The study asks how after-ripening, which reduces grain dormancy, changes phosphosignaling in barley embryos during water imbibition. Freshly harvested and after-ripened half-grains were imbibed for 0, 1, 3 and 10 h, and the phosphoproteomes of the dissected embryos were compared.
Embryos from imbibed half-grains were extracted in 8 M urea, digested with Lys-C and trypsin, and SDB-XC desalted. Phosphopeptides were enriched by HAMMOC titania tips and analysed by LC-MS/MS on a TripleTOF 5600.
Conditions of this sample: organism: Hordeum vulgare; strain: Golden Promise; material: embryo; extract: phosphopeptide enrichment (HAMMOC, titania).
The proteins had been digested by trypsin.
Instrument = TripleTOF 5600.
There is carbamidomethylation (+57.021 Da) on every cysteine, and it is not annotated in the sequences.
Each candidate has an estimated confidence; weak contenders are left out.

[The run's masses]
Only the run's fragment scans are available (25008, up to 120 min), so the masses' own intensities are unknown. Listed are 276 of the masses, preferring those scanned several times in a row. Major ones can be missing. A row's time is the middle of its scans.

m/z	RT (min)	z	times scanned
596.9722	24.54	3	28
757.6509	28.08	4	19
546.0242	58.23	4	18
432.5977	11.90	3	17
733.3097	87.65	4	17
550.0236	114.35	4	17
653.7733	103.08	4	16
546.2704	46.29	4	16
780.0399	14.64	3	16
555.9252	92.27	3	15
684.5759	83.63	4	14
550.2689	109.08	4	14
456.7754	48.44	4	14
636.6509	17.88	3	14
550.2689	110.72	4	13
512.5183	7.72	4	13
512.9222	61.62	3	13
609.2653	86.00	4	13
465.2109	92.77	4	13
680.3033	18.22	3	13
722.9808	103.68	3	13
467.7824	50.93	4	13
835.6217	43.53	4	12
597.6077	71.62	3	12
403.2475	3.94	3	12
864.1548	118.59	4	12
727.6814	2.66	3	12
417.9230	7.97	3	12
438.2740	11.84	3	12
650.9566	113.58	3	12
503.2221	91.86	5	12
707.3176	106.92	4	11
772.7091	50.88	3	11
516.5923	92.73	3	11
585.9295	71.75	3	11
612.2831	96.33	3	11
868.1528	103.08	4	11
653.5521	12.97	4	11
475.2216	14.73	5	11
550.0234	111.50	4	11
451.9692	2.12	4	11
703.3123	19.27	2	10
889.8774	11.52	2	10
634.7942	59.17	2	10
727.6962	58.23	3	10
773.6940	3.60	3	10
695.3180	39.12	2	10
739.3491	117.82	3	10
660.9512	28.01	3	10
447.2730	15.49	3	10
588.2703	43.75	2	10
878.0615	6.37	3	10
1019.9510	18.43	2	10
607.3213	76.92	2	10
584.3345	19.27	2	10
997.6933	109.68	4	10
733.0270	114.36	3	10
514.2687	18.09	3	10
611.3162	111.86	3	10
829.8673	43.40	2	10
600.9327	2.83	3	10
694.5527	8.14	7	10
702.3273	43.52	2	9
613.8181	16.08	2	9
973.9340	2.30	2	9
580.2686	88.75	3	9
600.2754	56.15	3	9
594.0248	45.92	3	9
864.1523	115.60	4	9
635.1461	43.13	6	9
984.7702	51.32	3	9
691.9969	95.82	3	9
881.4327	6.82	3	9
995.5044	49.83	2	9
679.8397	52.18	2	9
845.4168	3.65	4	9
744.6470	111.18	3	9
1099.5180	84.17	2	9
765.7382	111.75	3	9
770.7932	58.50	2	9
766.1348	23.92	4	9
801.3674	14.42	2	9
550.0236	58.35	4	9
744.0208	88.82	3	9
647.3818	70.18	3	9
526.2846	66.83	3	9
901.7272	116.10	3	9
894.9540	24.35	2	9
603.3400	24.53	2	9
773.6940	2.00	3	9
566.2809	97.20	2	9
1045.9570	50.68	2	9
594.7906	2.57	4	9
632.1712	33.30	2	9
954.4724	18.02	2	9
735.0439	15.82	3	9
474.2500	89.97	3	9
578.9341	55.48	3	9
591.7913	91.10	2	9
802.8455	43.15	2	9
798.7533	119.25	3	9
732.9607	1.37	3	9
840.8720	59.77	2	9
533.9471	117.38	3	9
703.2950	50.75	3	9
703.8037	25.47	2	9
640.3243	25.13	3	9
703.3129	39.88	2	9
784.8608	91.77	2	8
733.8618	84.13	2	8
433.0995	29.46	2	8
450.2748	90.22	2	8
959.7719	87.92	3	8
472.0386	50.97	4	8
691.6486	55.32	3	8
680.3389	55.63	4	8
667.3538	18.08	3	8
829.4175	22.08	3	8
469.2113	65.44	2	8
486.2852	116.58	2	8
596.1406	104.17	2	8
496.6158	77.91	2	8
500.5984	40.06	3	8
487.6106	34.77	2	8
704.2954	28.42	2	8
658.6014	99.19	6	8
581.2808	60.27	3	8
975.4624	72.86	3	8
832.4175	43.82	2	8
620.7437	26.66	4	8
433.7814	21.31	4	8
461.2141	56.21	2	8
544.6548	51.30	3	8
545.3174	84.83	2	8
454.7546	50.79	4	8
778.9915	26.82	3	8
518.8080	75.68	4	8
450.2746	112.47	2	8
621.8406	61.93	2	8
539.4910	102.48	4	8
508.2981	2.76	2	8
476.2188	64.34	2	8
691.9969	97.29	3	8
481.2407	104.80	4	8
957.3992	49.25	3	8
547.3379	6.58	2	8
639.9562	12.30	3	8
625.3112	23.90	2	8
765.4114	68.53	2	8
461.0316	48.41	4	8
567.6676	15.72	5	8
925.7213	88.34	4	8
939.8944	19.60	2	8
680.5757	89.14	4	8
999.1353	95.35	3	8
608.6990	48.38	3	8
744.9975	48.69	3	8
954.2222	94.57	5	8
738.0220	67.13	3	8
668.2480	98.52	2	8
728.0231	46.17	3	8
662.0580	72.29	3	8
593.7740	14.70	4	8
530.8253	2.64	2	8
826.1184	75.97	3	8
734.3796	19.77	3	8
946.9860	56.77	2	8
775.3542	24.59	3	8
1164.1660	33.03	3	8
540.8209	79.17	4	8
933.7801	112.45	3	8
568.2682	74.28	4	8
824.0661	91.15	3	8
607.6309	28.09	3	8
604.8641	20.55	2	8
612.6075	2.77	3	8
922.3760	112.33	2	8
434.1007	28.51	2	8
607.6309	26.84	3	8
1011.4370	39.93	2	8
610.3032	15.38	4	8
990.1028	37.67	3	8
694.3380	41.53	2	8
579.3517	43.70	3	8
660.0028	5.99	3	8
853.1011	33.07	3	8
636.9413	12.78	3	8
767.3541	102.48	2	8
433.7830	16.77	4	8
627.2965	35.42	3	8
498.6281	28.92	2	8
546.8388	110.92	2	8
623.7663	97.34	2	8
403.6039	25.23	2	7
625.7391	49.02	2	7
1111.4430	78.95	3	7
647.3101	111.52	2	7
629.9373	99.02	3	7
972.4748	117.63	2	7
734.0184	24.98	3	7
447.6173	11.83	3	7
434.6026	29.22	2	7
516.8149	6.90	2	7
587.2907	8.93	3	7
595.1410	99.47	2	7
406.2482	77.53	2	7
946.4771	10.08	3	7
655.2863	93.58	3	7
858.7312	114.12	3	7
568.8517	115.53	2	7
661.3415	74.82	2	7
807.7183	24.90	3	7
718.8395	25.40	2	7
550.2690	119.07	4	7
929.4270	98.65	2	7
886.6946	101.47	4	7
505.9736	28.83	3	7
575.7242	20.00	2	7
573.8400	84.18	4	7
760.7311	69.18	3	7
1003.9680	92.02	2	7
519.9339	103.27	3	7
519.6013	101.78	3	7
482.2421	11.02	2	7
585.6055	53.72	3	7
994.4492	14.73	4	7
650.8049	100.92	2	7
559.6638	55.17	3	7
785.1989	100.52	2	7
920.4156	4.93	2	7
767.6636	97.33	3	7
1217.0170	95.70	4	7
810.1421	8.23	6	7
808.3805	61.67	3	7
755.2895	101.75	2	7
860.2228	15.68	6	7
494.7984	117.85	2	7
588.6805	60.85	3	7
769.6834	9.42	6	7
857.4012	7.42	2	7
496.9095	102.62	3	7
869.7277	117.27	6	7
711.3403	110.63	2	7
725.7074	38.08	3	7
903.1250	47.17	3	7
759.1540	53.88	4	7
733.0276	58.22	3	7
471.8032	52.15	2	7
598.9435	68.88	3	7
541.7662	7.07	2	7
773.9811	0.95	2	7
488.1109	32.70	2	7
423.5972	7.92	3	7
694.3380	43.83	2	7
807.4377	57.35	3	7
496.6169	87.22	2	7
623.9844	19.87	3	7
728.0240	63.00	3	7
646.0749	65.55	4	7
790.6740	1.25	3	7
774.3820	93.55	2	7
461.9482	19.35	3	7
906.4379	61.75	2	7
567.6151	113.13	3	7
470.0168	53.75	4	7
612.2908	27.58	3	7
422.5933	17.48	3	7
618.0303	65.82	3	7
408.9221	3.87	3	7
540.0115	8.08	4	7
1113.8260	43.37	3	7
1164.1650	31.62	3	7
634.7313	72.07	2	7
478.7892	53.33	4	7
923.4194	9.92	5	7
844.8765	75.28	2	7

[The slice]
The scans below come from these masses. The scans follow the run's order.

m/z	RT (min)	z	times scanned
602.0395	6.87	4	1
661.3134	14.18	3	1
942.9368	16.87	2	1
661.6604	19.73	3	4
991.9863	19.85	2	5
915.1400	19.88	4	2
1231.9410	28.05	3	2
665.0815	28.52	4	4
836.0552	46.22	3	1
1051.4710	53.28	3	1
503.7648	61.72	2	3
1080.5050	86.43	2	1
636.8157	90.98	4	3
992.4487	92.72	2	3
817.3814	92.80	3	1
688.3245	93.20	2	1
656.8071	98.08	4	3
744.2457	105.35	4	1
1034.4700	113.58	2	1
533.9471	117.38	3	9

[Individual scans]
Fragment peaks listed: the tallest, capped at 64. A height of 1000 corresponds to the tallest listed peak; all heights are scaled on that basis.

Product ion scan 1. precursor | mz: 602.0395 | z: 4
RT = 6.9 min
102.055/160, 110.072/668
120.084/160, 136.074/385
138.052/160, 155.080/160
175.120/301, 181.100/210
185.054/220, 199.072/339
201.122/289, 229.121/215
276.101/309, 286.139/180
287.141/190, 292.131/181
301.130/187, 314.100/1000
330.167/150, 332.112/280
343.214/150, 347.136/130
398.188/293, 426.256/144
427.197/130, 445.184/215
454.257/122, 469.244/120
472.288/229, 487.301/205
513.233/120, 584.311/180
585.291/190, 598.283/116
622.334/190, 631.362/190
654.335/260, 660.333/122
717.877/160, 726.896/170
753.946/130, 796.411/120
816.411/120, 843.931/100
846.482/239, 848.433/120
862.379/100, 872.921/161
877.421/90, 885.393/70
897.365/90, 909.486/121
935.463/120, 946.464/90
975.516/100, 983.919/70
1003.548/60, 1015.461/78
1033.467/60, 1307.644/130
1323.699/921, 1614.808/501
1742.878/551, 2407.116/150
Peak labels: 102.055 -> imm. E, 110.072 -> imm. H, 136.074 -> imm. Y, 175.120 -> y1, 185.054 -> b2-H2O, 276.101 -> int AM[Oxidation]G, 292.131 -> int GAY, 314.100 -> b3-H2O, 330.167 -> int SEI, 332.112 -> b3, 343.214 -> y3, 717.877 -> y12-NH3^2+, 796.411 -> y7-NH3, 909.486 -> y8-NH3, 1323.699 -> y11, 1614.808 -> y13, 1742.878 -> y15
Leading candidate: DSEIAM[Oxidation]GAYQPYHLANREPAR
Estimated probability: 0.90

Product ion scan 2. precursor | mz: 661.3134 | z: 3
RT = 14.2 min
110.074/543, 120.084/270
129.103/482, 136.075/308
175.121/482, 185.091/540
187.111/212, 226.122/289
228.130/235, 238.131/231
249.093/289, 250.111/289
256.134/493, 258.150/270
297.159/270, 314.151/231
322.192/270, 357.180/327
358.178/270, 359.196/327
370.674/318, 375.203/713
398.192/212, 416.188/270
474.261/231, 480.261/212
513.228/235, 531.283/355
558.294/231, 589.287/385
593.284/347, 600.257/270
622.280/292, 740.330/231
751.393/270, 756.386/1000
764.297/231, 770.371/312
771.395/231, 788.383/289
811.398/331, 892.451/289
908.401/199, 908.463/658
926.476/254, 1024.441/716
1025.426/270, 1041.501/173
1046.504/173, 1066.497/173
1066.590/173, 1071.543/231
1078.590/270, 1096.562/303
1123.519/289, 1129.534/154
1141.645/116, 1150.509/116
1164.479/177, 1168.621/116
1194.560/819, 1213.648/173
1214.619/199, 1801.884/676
Peak labels: 175.121 -> y1, 185.091 -> b2, 256.134 -> b3, 357.180 -> b4, 358.178 -> y3-NH3, 375.203 -> y3, 474.261 -> y4, 513.228 -> b6-H2O, 531.283 -> y5, 600.257 -> b7-H2O, 756.386 -> y7, 770.371 -> b9-H2O, 788.383 -> b9, 926.476 -> y9-H3PO4, 1024.441 -> y9, 1096.562 -> y11-H3PO4, 1123.519 -> y10, 1194.560 -> y11
Leading candidate: [Acetyl]-AAATSSSAVAVST[Phospho]PQGVAER
Estimated probability: 0.85
Other contenders: [Acetyl]-AAATSSSAVAVS[Phospho]TPQGVAER [0.10]

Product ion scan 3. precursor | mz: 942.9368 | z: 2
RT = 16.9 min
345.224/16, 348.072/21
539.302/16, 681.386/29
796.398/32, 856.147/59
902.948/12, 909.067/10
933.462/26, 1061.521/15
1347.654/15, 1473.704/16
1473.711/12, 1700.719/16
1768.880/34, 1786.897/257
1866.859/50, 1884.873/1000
Peak labels: 345.224 -> y3, 539.302 -> y5, 681.386 -> y7, 796.398 -> y8, 933.462 -> y9, 1061.521 -> y10, 1347.654 -> y13, 1473.704 -> y15-H3PO4, 1884.873 -> prec
Leading candidate: LTVGS[Phospho]GTQQHDAAGHGIR
Estimated probability: 0.60
Other contenders: LT[Phospho]VGSGTQQHDAAGHGIR [0.25]

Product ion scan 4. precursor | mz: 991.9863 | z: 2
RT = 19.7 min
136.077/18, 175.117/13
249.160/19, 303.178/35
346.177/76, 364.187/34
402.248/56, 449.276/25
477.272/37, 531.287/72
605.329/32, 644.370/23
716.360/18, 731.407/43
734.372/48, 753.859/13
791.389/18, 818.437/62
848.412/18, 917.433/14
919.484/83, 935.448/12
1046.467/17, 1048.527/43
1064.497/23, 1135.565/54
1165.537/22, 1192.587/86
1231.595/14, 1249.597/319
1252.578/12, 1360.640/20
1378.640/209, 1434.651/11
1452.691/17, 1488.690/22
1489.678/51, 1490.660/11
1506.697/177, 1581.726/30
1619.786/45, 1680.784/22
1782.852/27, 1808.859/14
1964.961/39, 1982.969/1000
Peak labels: 136.077 -> imm. Y, 175.117 -> y1, 303.178 -> y2, 346.177 -> b3-H2O, 364.187 -> b3, 402.248 -> y3, 449.276 -> a4, 477.272 -> b4, 531.287 -> y4, 605.329 -> b5, 644.370 -> y5, 716.360 -> b6-H2O, 731.407 -> y6, 734.372 -> b6, 753.859 -> y14^2+, 791.389 -> b7, 818.437 -> y7, 848.412 -> b8, 917.433 -> b9-H2O, 919.484 -> y8, 935.448 -> b9, 1046.467 -> b10-H2O, 1048.527 -> y9, 1064.497 -> b10, 1135.565 -> y10, 1165.537 -> b11, 1192.587 -> y11, 1231.595 -> y12-H2O, 1249.597 -> y12, 1252.578 -> b12, 1360.640 -> y13-H2O, 1378.640 -> y13, 1434.651 -> b14-H2O, 1452.691 -> b14, 1488.690 -> y14-H2O, 1489.678 -> y14-NH3, 1506.697 -> y14, 1581.726 -> b15, 1619.786 -> y15, 1680.784 -> b16, 1782.852 -> y16, 1808.859 -> b17, 1982.969 -> prec
Leading candidate: VTYIQEGGSETSSLEVQR
Estimated probability: 0.99

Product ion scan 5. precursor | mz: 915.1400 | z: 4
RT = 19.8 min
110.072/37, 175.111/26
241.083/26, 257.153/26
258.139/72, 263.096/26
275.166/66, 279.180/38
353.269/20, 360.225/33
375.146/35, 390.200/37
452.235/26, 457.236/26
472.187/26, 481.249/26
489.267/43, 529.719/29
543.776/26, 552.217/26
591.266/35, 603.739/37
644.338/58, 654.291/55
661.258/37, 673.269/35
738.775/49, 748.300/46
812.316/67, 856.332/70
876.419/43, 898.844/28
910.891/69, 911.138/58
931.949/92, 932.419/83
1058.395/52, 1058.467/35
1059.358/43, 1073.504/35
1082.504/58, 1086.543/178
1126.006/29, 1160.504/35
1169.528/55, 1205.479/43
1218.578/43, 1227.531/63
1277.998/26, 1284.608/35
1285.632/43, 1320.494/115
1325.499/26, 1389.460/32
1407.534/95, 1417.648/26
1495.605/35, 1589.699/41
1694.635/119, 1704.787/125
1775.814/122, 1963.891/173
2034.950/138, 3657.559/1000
Peak labels: 110.072 -> imm. H, 390.200 -> y3, 472.187 -> b9^2+, 489.267 -> y4, 543.776 -> y9^2+, 654.291 -> b6, 738.775 -> b14-H2O^2+, 812.316 -> b15^2+, 856.332 -> b8, 910.891 -> prec-NH3^4+, 911.138 -> prec-NH3^4+ iso1, 1058.395 -> b10, 1073.504 -> y19-H2O^2+, 1082.504 -> y19^2+, 1086.543 -> y9, 1126.006 -> y20^2+, 1160.504 -> y21-H2O^2+, 1169.528 -> y21^2+, 1205.479 -> b11, 1277.998 -> b24-NH3^2+, 1284.608 -> y11, 1320.494 -> b12, 1407.534 -> b13, 1589.699 -> y13-H2O, 1694.635 -> b16, 1704.787 -> y14, 1775.814 -> y15, 1963.891 -> y17, 2034.950 -> y18, 3657.559 -> prec
Leading candidate: AKHDSDSDSDFDSSEATSAPRS[Phospho]PTPLEEEVDQK
Estimated probability: 0.65
Other contenders: AKHDSDSDSDFDSSEATSAPRSPT[Phospho]PLEEEVDQK [0.25]; AKHDSDSDSDFDSSEATS[Phospho]APRSPTPLEEEVDQK [0.10]

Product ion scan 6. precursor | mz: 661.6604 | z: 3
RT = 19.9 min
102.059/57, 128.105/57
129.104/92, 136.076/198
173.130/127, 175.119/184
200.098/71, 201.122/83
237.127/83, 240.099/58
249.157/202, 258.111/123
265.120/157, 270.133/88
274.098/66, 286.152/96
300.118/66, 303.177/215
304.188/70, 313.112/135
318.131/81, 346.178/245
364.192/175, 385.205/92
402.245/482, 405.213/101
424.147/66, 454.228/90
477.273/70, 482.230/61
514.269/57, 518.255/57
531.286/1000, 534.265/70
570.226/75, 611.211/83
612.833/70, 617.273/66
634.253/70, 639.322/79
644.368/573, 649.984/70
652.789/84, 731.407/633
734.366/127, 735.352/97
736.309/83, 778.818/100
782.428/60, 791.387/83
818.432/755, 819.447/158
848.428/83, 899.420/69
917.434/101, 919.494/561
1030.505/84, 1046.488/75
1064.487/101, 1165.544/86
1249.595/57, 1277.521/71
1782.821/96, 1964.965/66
The same neutral mass as scan 4, at another charge and at about the same time. Shared peaks include that scan's y3, y4, y5, y6, y7, y8, y12 and y16.
Peak labels: 136.076 -> imm. Y, 173.130 -> a2, 175.119 -> y1, 201.122 -> b2, 286.152 -> y2-NH3, 300.118 -> int SET-H2O, 303.177 -> y2, 318.131 -> int SET, 346.178 -> b3-H2O, 364.192 -> b3, 402.245 -> y3, 405.213 -> int YIQ, 477.273 -> b4, 514.269 -> y4-NH3, 531.286 -> y4, 644.368 -> y5, 731.407 -> y6, 734.366 -> b6, 791.387 -> b7, 818.432 -> y7, 848.428 -> b8, 917.434 -> b9-H2O, 919.494 -> y8, 1030.505 -> y9-H2O, 1046.488 -> b10-H2O, 1064.487 -> b10, 1165.544 -> b11, 1249.595 -> y12, 1782.821 -> y16
Leading candidate: VTYIQEGGSETSSLEVQR
Estimated probability: 0.99

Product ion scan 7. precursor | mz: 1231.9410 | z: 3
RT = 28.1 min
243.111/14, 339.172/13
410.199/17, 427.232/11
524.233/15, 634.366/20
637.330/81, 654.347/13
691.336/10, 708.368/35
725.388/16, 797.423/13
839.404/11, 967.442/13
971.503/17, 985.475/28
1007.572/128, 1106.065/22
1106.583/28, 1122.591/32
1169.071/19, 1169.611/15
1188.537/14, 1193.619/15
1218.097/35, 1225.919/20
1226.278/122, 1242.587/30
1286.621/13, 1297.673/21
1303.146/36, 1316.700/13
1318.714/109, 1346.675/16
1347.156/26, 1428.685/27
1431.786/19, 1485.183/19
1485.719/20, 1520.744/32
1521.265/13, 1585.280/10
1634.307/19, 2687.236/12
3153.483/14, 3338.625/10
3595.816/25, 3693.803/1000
Peak labels: 243.111 -> b2, 339.172 -> b3-NH3, 410.199 -> b4-NH3, 427.232 -> b4, 634.366 -> y5, 637.330 -> b6-NH3, 654.347 -> b6, 708.368 -> b7-NH3, 725.388 -> b7, 797.423 -> y6, 971.503 -> y17^2+, 985.475 -> b9-NH3, 1007.572 -> y8, 1106.065 -> y20^2+, 1122.591 -> y9, 1188.537 -> b23^2+, 1218.097 -> y22^2+, 1225.919 -> prec-H2O^3+, 1226.278 -> prec-NH3^3+, 1242.587 -> b12-NH3, 1286.621 -> b25^2+, 1297.673 -> y25-H3PO4^2+, 1303.146 -> y24^2+, 1318.714 -> y11, 1346.675 -> y25^2+, 1431.786 -> y12, 1520.744 -> y28^2+, 1585.280 -> y30-H3PO4^2+, 1634.307 -> y30^2+, 2687.236 -> b26, 3153.483 -> y29, 3338.625 -> y31, 3693.803 -> prec
Leading candidate: QNLANLANYSGIGS[Phospho]PTATSGHQLPVDPLYAQFLR
Estimated probability: 0.95

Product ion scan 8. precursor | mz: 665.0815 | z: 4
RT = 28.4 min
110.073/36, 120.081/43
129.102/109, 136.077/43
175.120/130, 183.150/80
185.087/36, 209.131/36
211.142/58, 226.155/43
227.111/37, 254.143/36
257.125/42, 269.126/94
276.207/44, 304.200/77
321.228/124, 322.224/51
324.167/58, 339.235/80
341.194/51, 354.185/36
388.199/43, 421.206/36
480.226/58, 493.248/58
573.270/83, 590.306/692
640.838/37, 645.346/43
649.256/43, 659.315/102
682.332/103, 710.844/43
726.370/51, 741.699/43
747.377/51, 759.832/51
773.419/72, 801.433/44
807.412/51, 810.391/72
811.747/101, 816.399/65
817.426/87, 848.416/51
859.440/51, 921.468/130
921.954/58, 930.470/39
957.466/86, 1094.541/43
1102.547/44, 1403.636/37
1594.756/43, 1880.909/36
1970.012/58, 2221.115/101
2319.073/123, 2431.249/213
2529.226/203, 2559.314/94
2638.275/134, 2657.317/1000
Peak labels: 120.081 -> imm. F, 136.077 -> imm. Y, 175.120 -> y1, 209.131 -> b2-NH3, 226.155 -> b2, 269.126 -> int PGGG, 321.228 -> b3-H2O, 339.235 -> b3, 341.194 -> int PSR, 493.248 -> y5, 590.306 -> y6, 682.332 -> y14-H3PO4^2+, 710.844 -> y15-H3PO4^2+, 759.832 -> y15^2+, 1102.547 -> b21-H2O^2+, 1880.909 -> y19-H3PO4, 1970.012 -> b19-H3PO4, 2221.115 -> y22-H3PO4, 2319.073 -> y22, 2431.249 -> y24-H3PO4, 2529.226 -> y24, 2657.317 -> prec
Leading candidate: KPLPSRYPSLGTGGGFRES[Phospho]PGGGFR
Estimated probability: 0.55
Other contenders: KPLPSRYPSLGT[Phospho]GGGFRESPGGGFR [0.30]

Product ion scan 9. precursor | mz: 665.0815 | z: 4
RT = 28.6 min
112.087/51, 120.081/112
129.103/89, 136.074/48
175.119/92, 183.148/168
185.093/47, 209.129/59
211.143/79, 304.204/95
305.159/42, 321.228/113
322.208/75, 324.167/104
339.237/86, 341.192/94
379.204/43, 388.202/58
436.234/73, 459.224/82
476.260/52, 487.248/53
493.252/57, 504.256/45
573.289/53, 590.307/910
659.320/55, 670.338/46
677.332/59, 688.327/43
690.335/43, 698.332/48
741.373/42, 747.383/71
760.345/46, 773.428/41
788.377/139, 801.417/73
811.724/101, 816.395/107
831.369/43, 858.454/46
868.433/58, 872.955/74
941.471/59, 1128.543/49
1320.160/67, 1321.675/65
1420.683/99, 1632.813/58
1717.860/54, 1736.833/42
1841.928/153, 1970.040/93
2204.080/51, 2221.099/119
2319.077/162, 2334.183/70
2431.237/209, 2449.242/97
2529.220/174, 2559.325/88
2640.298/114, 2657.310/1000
Peak labels: 112.087 -> imm. R-NH3, 120.081 -> imm. F, 136.074 -> imm. Y, 175.119 -> y1, 183.148 -> int PL-CO, 185.093 -> int PS, 209.129 -> b2-NH3, 211.143 -> int PL, 305.159 -> y2-NH3, 321.228 -> b3-H2O, 322.208 -> b3-NH3, 339.237 -> b3, 379.204 -> y3, 436.234 -> y4, 493.252 -> y5, 504.256 -> int RYPS, 573.289 -> y6-NH3, 590.307 -> y6, 659.320 -> y7-H2O, 677.332 -> y7, 741.373 -> b21^3+, 788.377 -> y8-H2O, 868.433 -> y18^2+, 1420.683 -> y15-H2O, 1717.860 -> y18-H2O, 1970.040 -> b19-H3PO4, 2204.080 -> b21-H2O, 2221.099 -> y22-H3PO4, 2319.077 -> y22, 2334.183 -> y23-H3PO4, 2431.237 -> y24-H3PO4, 2529.220 -> y24, 2657.310 -> prec
Leading candidate: KPLPS[Phospho]RYPSLGTGGGFRESPGGGFR
Estimated probability: 0.60
Other contenders: KPLPSRYPSLGTGGGFRES[Phospho]PGGGFR [0.15]; KPLPSRYPS[Phospho]LGTGGGFRESPGGGFR [0.05]

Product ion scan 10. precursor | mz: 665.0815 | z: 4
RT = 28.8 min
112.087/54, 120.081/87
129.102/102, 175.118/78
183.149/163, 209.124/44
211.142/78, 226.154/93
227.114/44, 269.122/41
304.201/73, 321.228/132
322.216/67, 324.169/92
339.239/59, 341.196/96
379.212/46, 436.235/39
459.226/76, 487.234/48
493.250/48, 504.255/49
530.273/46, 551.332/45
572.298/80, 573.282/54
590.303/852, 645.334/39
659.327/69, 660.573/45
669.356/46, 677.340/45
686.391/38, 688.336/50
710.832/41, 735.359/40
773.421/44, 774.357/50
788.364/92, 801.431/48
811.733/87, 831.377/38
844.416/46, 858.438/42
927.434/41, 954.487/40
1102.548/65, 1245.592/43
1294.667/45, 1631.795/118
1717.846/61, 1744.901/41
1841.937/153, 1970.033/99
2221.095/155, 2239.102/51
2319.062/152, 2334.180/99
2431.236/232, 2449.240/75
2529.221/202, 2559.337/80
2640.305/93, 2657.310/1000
Peak labels: 112.087 -> imm. R-NH3, 120.081 -> imm. F, 175.118 -> y1, 183.149 -> int PL-CO, 211.142 -> int PL, 226.154 -> b2, 269.122 -> int PGGG, 321.228 -> b3-H2O, 322.216 -> b3-NH3, 339.239 -> b3, 379.212 -> y3, 493.250 -> y5, 504.255 -> int PSRY, 551.332 -> int PLPSR, 573.282 -> y6-NH3, 590.303 -> y6, 659.327 -> y7-H3PO4, 660.573 -> prec-H2O^4+, 669.356 -> b13-NH3^2+, 688.336 -> int PSRYPS, 710.832 -> y15-H3PO4^2+, 788.364 -> y8-H3PO4, 1717.846 -> y18-H3PO4, 1970.033 -> b19-H3PO4, 2221.095 -> y22-H3PO4, 2319.062 -> y22, 2334.180 -> y23-H3PO4, 2431.236 -> y24-H3PO4, 2657.310 -> prec
Leading candidate: KPLPSRYPSLGTGGGFRES[Phospho]PGGGFR
Estimated probability: 0.70
Other contenders: KPLPSRYPSLGT[Phospho]GGGFRESPGGGFR [0.15]; KPLPSRYPS[Phospho]LGTGGGFRESPGGGFR [0.05]; KPLPS[Phospho]RYPSLGTGGGFRESPGGGFR [0.05]

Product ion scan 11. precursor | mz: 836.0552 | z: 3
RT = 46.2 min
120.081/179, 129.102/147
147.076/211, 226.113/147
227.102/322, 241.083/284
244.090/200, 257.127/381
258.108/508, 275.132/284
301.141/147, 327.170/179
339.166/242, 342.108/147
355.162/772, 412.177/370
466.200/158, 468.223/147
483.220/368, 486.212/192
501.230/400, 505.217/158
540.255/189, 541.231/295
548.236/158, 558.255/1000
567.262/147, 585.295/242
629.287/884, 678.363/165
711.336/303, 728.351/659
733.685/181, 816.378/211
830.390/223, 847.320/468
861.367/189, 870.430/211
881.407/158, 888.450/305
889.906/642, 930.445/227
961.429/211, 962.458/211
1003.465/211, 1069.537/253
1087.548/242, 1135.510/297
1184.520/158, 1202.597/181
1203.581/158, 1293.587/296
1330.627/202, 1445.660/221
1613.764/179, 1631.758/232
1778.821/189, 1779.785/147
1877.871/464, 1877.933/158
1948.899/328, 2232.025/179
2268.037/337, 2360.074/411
Peak labels: 120.081 -> imm. F, 147.076 -> y1, 227.102 -> int PE, 244.090 -> int QD, 258.108 -> y2-NH3, 275.132 -> y2, 339.166 -> b3-H2O, 355.162 -> int PEQ, 483.220 -> y4-H2O, 486.212 -> b4, 501.230 -> y4, 541.231 -> y5-NH3, 558.255 -> y5, 585.295 -> b5, 629.287 -> y6, 711.336 -> y7-NH3, 728.351 -> y7, 816.378 -> b14^2+, 830.390 -> prec-NH3^3+, 870.430 -> b7-H2O, 888.450 -> b7, 889.906 -> b15^2+, 930.445 -> b16-H2O^2+, 961.429 -> y17^2+, 1003.465 -> b18^2+, 1069.537 -> b9-H2O, 1087.548 -> b9, 1202.597 -> b10, 1330.627 -> b11, 1445.660 -> b12, 1631.758 -> b14, 1778.821 -> b15, 1877.871 -> b16, 1948.899 -> b17, 2232.025 -> b20, 2360.074 -> b21
Leading candidate: EVQEVFRAQDQDEGFVAGPEQQ
Estimated probability: 0.99

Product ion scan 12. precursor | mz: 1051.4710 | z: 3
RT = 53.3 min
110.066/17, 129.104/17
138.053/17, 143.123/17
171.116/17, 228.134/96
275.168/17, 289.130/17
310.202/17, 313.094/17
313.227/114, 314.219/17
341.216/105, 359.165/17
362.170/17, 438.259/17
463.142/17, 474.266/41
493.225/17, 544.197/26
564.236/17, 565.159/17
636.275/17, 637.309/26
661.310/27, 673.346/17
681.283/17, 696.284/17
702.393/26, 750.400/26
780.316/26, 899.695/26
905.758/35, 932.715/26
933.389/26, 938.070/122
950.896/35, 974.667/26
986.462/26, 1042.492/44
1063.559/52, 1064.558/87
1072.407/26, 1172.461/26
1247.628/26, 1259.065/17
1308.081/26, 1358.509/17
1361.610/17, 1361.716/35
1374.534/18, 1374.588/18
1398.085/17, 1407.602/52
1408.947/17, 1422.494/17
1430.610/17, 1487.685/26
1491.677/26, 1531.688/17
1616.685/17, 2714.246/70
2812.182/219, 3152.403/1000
Peak labels: 171.116 -> b2, 228.134 -> b3, 275.168 -> y3, 341.216 -> b4, 474.266 -> y5, 750.400 -> y7, 1063.559 -> y11, 1361.716 -> y14, 1398.085 -> y27-NH3^2+, 1430.610 -> b28-H2O^2+, 1491.677 -> y29^2+, 2714.246 -> y27-H3PO4, 2812.182 -> y27, 3152.403 -> prec
Leading candidate: AVGLPTDDDM[Oxidation]GNS[Phospho]EVGHNALGAGQIYAQGAK
Estimated probability: 0.55
Other contenders: AVGLPT[Phospho]DDDM[Oxidation]GNSEVGHNALGAGQIYAQGAK [0.35]

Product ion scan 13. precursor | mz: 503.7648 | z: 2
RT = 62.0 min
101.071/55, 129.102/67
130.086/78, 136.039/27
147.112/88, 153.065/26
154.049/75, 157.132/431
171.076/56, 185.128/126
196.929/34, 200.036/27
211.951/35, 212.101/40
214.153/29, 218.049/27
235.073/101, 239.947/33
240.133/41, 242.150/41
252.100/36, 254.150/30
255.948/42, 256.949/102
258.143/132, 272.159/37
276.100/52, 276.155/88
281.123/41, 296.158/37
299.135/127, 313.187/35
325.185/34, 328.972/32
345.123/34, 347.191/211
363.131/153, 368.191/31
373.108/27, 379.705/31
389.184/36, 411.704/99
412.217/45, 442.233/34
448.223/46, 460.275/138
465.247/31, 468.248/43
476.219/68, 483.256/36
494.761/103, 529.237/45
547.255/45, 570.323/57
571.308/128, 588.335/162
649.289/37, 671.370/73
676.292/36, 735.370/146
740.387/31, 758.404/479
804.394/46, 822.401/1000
Peak labels: 101.071 -> imm. Q, 129.102 -> y1-H2O, 130.086 -> y1-NH3, 147.112 -> y1, 157.132 -> a2, 185.128 -> b2, 214.153 -> int QL-CO, 235.073 -> int SM[Oxidation], 242.150 -> int QL, 254.150 -> b3-H2O, 258.143 -> y2-H2O, 272.159 -> b3, 276.100 -> int M[Oxidation]Q, 276.155 -> y2, 313.187 -> int QLA, 345.123 -> int SM[Oxidation]Q-H2O, 347.191 -> y3, 363.131 -> int SM[Oxidation]Q, 368.191 -> y6^2+, 379.705 -> y7-CH4SO^2+, 389.184 -> int M[Oxidation]QL, 411.704 -> y7^2+, 442.233 -> int QLAE, 460.275 -> y4, 468.248 -> y8^2+, 476.219 -> int LSM[Oxidation]Q, 483.256 -> b5-CH4SO, 494.761 -> prec-H2O^2+, 529.237 -> b5-H2O, 547.255 -> b5, 570.323 -> y5-H2O, 571.308 -> y5-NH3, 588.335 -> y5, 671.370 -> y6-CH4SO, 735.370 -> y6, 758.404 -> y7-CH4SO, 804.394 -> y7-H2O, 822.401 -> y7
Leading candidate: ALSM[Oxidation]QLAEK
Estimated probability: 0.99

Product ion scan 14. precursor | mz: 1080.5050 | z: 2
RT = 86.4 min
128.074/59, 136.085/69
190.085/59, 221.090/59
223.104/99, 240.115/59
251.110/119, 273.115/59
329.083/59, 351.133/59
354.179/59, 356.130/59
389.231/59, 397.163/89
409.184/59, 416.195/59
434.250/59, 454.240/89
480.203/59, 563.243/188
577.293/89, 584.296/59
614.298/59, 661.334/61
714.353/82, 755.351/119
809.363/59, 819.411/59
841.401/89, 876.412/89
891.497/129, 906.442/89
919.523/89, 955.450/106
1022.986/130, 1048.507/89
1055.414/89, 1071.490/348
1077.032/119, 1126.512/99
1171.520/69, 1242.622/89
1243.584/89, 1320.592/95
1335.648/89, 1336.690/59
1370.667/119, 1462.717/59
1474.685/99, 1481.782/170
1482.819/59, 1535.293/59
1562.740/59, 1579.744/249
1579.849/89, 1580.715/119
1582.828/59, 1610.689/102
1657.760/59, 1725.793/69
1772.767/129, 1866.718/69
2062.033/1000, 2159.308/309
Peak labels: 223.104 -> a2, 480.203 -> b5, 563.243 -> b6-H2O, 755.351 -> y6, 876.412 -> y15^2+, 891.497 -> y8-H3PO4, 906.442 -> y17-H3PO4^2+, 955.450 -> y17^2+, 1071.490 -> prec-H2O^2+, 1126.512 -> y9, 1171.520 -> b11, 1481.782 -> y13-H3PO4, 1562.740 -> y13-NH3, 1579.744 -> y13, 1582.828 -> y14-H3PO4, 1772.767 -> b16
Leading candidate: SYASATPNLEHSFSS[Phospho]IQLK
Estimated probability: 0.45
Other contenders: SYASATPNLEHSFS[Phospho]SIQLK [0.30]; SYASATPNLEHS[Phospho]FSSIQLK [0.10]

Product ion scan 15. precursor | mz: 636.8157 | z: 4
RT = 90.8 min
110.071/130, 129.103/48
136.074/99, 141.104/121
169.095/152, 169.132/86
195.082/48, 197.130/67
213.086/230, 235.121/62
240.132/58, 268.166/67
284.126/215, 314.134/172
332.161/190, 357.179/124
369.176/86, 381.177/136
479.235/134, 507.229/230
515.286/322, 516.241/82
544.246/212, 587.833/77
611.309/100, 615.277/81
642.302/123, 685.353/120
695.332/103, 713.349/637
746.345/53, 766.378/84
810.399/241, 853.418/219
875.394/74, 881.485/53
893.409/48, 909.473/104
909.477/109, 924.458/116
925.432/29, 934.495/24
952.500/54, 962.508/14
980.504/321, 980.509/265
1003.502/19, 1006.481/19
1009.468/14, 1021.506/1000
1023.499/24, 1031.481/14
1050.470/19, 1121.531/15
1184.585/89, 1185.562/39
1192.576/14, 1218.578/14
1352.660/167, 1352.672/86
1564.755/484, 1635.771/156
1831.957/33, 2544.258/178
Peak labels: 110.071 -> imm. H, 129.103 -> y1-H2O, 136.074 -> imm. Y, 141.104 -> int AP-CO, 169.095 -> int AP, 169.132 -> int PV-CO, 197.130 -> int PV, 213.086 -> int PD, 235.121 -> int HP, 268.166 -> int APV, 284.126 -> int APD, 314.134 -> b3-H2O, 332.161 -> int PAY, 357.179 -> b8^2+, 369.176 -> int PAAE, 381.177 -> int APDP, 507.229 -> int PASGGH, 515.286 -> y5, 611.309 -> y19^3+, 642.302 -> b7, 685.353 -> a8, 695.332 -> b8-H2O, 713.349 -> b8, 766.378 -> y8, 810.399 -> b9, 853.418 -> y9, 909.473 -> b10, 924.458 -> y10, 962.508 -> b11-H2O, 980.504 -> b11, 1003.502 -> y11-H2O, 1006.481 -> b22-H2O^2+, 1021.506 -> y11, 1184.585 -> y12, 1192.576 -> b13, 1352.660 -> y14, 1564.755 -> y16, 1635.771 -> y17
Leading candidate: GHHGPVGAPVAPDPAYPASGGHPAAEK
Estimated probability: 0.90

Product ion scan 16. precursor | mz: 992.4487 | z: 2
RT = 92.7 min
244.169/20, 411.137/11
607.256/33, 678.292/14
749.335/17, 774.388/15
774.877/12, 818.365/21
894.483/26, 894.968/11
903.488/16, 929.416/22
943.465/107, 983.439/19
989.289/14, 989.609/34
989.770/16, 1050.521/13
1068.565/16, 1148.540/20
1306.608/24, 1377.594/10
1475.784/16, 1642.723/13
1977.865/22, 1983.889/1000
Peak labels: 244.169 -> y2, 411.137 -> b3, 607.256 -> b5, 678.292 -> b6, 749.335 -> b7, 818.365 -> b8-H3PO4, 943.465 -> prec-H3PO4^2+, 983.439 -> prec-H2O^2+, 1068.565 -> y11, 1306.608 -> y13, 1475.784 -> y16-H3PO4, 1983.889 -> prec
Leading candidate: SRS[Phospho]PVAAS[Phospho]PVVNGEAASPK
Estimated probability: 0.45
Other contenders: S[Phospho]RSPVAAS[Phospho]PVVNGEAASPK [0.25]; SRS[Phospho]PVAASPVVNGEAAS[Phospho]PK [0.10]; S[Phospho]RSPVAASPVVNGEAAS[Phospho]PK [0.05]

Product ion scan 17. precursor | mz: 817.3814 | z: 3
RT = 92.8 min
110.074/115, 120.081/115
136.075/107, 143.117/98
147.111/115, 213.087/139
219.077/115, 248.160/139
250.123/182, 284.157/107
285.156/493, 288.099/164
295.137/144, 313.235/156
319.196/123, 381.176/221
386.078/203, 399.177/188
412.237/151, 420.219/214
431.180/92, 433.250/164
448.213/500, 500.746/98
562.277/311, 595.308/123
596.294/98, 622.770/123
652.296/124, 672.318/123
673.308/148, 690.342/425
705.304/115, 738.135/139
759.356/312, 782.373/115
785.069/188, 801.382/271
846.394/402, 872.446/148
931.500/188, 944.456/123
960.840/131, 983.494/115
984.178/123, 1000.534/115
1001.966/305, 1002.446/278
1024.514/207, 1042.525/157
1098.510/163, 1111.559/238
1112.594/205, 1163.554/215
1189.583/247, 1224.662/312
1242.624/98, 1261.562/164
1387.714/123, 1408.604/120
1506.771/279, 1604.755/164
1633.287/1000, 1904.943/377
Peak labels: 120.081 -> imm. F, 136.075 -> imm. Y, 143.117 -> a2, 147.111 -> y1, 213.087 -> int PD, 248.160 -> y2, 284.157 -> int VSP, 285.156 -> b3, 319.196 -> y3, 448.213 -> b4, 562.277 -> y5, 595.308 -> int PDVSPV, 622.770 -> y10-NH3^2+, 672.318 -> y6-H2O, 673.308 -> y6-NH3, 690.342 -> y6, 759.356 -> b7, 801.382 -> y7-NH3, 846.394 -> b8, 931.500 -> y8, 1001.966 -> y17^2+, 1024.514 -> b10-H2O, 1042.525 -> b10, 1163.554 -> y10-H3PO4, 1189.583 -> b11, 1261.562 -> y10, 1408.604 -> y11, 1506.771 -> y13-H3PO4, 1604.755 -> y13, 1904.943 -> y17-H3PO4
Leading candidate: AVNYPDVSPVFYS[Phospho]LQQENATK
Estimated probability: 0.95

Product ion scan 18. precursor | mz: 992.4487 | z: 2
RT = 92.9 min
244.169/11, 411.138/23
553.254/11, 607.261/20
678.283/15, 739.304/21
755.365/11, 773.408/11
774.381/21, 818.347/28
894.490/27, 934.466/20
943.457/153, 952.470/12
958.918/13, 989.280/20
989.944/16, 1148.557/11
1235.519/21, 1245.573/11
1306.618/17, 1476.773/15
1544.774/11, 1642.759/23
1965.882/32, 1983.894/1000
Peak labels: 244.169 -> y2, 411.138 -> b3, 607.261 -> b5, 739.304 -> y7, 755.365 -> y8-H3PO4, 818.347 -> b8-H2O, 943.457 -> prec-H3PO4^2+, 1148.557 -> y11, 1306.618 -> y13, 1642.759 -> b17-H3PO4
Leading candidate: SRS[Phospho]PVAASPVVNGEAAS[Phospho]PK
Estimated probability: 0.50
Other contenders: S[Phospho]RSPVAASPVVNGEAAS[Phospho]PK [0.40]

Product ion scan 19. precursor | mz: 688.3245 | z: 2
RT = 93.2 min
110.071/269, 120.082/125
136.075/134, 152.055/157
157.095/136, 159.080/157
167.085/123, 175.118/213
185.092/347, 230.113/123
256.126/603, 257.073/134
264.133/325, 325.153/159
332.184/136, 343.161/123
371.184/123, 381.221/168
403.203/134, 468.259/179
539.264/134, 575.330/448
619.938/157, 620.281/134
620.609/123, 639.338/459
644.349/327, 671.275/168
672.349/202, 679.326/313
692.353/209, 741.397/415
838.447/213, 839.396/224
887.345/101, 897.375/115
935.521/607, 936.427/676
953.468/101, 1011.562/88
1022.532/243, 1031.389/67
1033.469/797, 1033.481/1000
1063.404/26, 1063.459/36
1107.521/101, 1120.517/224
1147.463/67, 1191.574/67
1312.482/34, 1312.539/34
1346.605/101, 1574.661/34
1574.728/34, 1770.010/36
Peak labels: 110.071 -> imm. H, 157.095 -> a2, 185.092 -> b2, 230.113 -> int AAS, 256.126 -> b3, 325.153 -> b4-H2O, 343.161 -> b4, 381.221 -> y3, 468.259 -> y9-H3PO4^2+, 575.330 -> y5, 639.338 -> prec-H3PO4^2+, 644.349 -> y6-H3PO4, 679.326 -> prec-H2O^2+, 741.397 -> y7-H3PO4, 838.447 -> y8-H3PO4, 839.396 -> y7, 935.521 -> y9-H3PO4, 936.427 -> y8, 1022.532 -> y10-H3PO4, 1033.481 -> y9, 1120.517 -> y10, 1191.574 -> y11
Leading candidate: [Acetyl]-AAASPPPS[Phospho]PPHPK
Estimated probability: 0.99

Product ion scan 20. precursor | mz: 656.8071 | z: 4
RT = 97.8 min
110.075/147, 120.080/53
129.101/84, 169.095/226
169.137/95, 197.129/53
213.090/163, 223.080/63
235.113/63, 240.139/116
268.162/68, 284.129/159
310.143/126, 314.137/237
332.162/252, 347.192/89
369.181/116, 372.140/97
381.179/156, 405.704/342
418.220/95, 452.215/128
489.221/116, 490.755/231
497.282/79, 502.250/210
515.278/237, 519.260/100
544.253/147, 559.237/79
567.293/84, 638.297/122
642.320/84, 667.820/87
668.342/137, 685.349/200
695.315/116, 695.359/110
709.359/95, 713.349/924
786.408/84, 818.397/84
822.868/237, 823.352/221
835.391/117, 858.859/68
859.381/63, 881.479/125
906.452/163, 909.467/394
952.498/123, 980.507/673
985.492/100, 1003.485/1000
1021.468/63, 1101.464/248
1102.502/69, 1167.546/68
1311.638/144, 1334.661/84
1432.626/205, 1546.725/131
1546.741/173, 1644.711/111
Against scan 15, the neutral mass is about 79.97 Da heavier. The peaks in common include that scan's b8, b10, b11 and y5. Moved by the same mass: scan 15's y11 to 1101.464, y14 to 1432.626, y16 to 1644.711.
Peak labels: 129.101 -> y1-H2O, 169.095 -> int AP, 197.129 -> int PV, 310.143 -> int PDP, 314.137 -> b3-H2O, 332.162 -> int PAY, 347.192 -> y3, 381.179 -> int APDP, 405.704 -> b9^2+, 490.755 -> b11^2+, 502.250 -> y11-H3PO4^2+, 515.278 -> y5, 642.320 -> b7, 667.820 -> y14-H3PO4^2+, 685.349 -> a8, 709.359 -> y7, 713.349 -> b8, 822.868 -> y16^2+, 835.391 -> y9-H3PO4, 881.479 -> a10, 906.452 -> y10-H3PO4, 909.467 -> b10, 980.507 -> b11, 1003.485 -> y11-H3PO4, 1101.464 -> y11, 1334.661 -> y14-H3PO4, 1432.626 -> y14, 1546.725 -> y16-H3PO4, 1644.711 -> y16
Leading candidate: GHHGPVGAPVAPDPAYPAS[Phospho]GGHPAAEK
Estimated probability: 0.90

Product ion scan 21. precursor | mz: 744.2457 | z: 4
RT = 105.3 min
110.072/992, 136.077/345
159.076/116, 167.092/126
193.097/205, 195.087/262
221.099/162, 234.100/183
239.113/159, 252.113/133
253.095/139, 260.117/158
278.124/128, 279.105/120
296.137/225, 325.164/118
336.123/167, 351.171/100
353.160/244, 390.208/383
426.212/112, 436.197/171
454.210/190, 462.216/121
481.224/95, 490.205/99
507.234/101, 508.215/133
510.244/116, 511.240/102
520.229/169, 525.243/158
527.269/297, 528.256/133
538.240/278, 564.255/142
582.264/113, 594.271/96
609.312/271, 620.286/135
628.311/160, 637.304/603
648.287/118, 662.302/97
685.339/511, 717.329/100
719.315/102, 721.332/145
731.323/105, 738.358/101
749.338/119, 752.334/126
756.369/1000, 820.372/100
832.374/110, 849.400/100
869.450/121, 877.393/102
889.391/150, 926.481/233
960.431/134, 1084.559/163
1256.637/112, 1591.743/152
Peak labels: no ion series assigned
Leading candidate: unknown

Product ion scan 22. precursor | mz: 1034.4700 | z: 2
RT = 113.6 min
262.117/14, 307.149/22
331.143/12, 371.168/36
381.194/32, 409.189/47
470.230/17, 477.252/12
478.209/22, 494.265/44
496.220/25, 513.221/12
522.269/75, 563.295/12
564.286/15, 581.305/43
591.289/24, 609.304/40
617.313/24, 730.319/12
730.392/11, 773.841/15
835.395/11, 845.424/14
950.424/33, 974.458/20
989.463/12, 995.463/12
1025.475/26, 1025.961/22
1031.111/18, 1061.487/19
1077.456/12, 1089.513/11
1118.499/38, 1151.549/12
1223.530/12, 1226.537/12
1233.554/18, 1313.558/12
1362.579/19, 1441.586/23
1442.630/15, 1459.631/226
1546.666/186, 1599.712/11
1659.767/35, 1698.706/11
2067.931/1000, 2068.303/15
Peak labels: 262.117 -> b3, 371.168 -> y3, 381.194 -> a4, 409.189 -> b4, 470.230 -> y4, 522.269 -> b5, 581.305 -> a6, 591.289 -> b6-H2O, 609.304 -> b6, 617.313 -> y5, 730.319 -> y13^2+, 730.392 -> y6, 773.841 -> y14^2+, 835.395 -> b8, 845.424 -> y7, 950.424 -> b9, 974.458 -> y8, 1025.475 -> prec-H2O^2+, 1025.961 -> prec-NH3^2+, 1061.487 -> y9, 1118.499 -> y10, 1223.530 -> b12, 1233.554 -> y11, 1362.579 -> y12, 1442.630 -> y13-NH3, 1459.631 -> y13, 1546.666 -> y14, 1659.767 -> y15, 2067.931 -> prec
Leading candidate: GFGFISPEDGSEDLFVHQS
Estimated probability: 0.99

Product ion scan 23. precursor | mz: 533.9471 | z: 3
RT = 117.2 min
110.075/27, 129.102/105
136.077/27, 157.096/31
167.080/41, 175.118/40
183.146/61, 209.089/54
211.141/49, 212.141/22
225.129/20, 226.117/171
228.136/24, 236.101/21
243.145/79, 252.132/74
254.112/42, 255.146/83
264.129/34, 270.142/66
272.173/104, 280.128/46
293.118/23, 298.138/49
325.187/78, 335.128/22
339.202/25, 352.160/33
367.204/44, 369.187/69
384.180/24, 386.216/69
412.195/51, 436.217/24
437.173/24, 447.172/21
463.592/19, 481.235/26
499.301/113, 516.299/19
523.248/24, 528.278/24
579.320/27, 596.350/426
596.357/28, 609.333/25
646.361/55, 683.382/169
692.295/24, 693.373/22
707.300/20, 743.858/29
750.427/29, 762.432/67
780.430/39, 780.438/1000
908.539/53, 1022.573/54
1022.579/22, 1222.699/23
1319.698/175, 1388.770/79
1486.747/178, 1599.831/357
Peak labels: 175.118 -> y1, 183.146 -> a2, 211.141 -> b2, 228.136 -> int IN, 243.145 -> int NK, 255.146 -> y2-NH3, 272.173 -> y2, 325.187 -> int PIN, 367.204 -> b4-H3PO4, 369.187 -> y3-NH3, 386.216 -> y3, 447.172 -> b4-H2O, 499.301 -> y4, 528.278 -> prec-NH3^3+, 579.320 -> y5-NH3, 596.350 -> y5, 646.361 -> y12-H3PO4^2+, 683.382 -> y6, 692.295 -> b6, 762.432 -> y7-H2O, 780.438 -> y7, 908.539 -> y8, 1022.573 -> y9, 1222.699 -> y11, 1388.770 -> y13-H3PO4, 1486.747 -> y13, 1599.831 -> prec
Leading candidate: IPS[Phospho]SINKPSPINPR
Estimated probability: 0.75
Other contenders: IPSS[Phospho]INKPSPINPR [0.20]

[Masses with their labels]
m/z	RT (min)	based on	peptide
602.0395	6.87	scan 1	DSEIAM[Oxidation]GAYQPYHLANREPAR
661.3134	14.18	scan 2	[Acetyl]-AAATSSSAVAVST[Phospho]PQGVAER (site uncertain)
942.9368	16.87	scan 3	LTVGS[Phospho]GTQQHDAAGHGIR (site uncertain)
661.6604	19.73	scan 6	VTYIQEGGSETSSLEVQR
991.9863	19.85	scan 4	VTYIQEGGSETSSLEVQR
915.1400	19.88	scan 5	AKHDSDSDSDFDSSEATSAPRS[Phospho]PTPLEEEVDQK (site uncertain)
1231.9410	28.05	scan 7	QNLANLANYSGIGS[Phospho]PTATSGHQLPVDPLYAQFLR
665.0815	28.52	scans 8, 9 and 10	KPLPSRYPSLGTGGGFRES[Phospho]PGGGFR (site uncertain)
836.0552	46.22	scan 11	EVQEVFRAQDQDEGFVAGPEQQ
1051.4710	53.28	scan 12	AVGLPTDDDM[Oxidation]GNS[Phospho]EVGHNALGAGQIYAQGAK (site uncertain)
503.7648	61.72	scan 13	ALSM[Oxidation]QLAEK
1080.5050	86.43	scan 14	SYASATPNLEHSFSS[Phospho]IQLK (site uncertain)
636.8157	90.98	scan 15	GHHGPVGAPVAPDPAYPASGGHPAAEK
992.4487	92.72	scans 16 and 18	SRS[Phospho]PVAASPVVNGEAAS[Phospho]PK (site uncertain)
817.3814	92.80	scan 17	AVNYPDVSPVFYS[Phospho]LQQENATK
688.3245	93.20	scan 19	[Acetyl]-AAASPPPS[Phospho]PPHPK
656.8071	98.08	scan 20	GHHGPVGAPVAPDPAYPAS[Phospho]GGHPAAEK
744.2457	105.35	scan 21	not assigned
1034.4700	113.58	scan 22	GFGFISPEDGSEDLFVHQS
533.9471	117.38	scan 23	IPS[Phospho]SINKPSPINPR (site uncertain)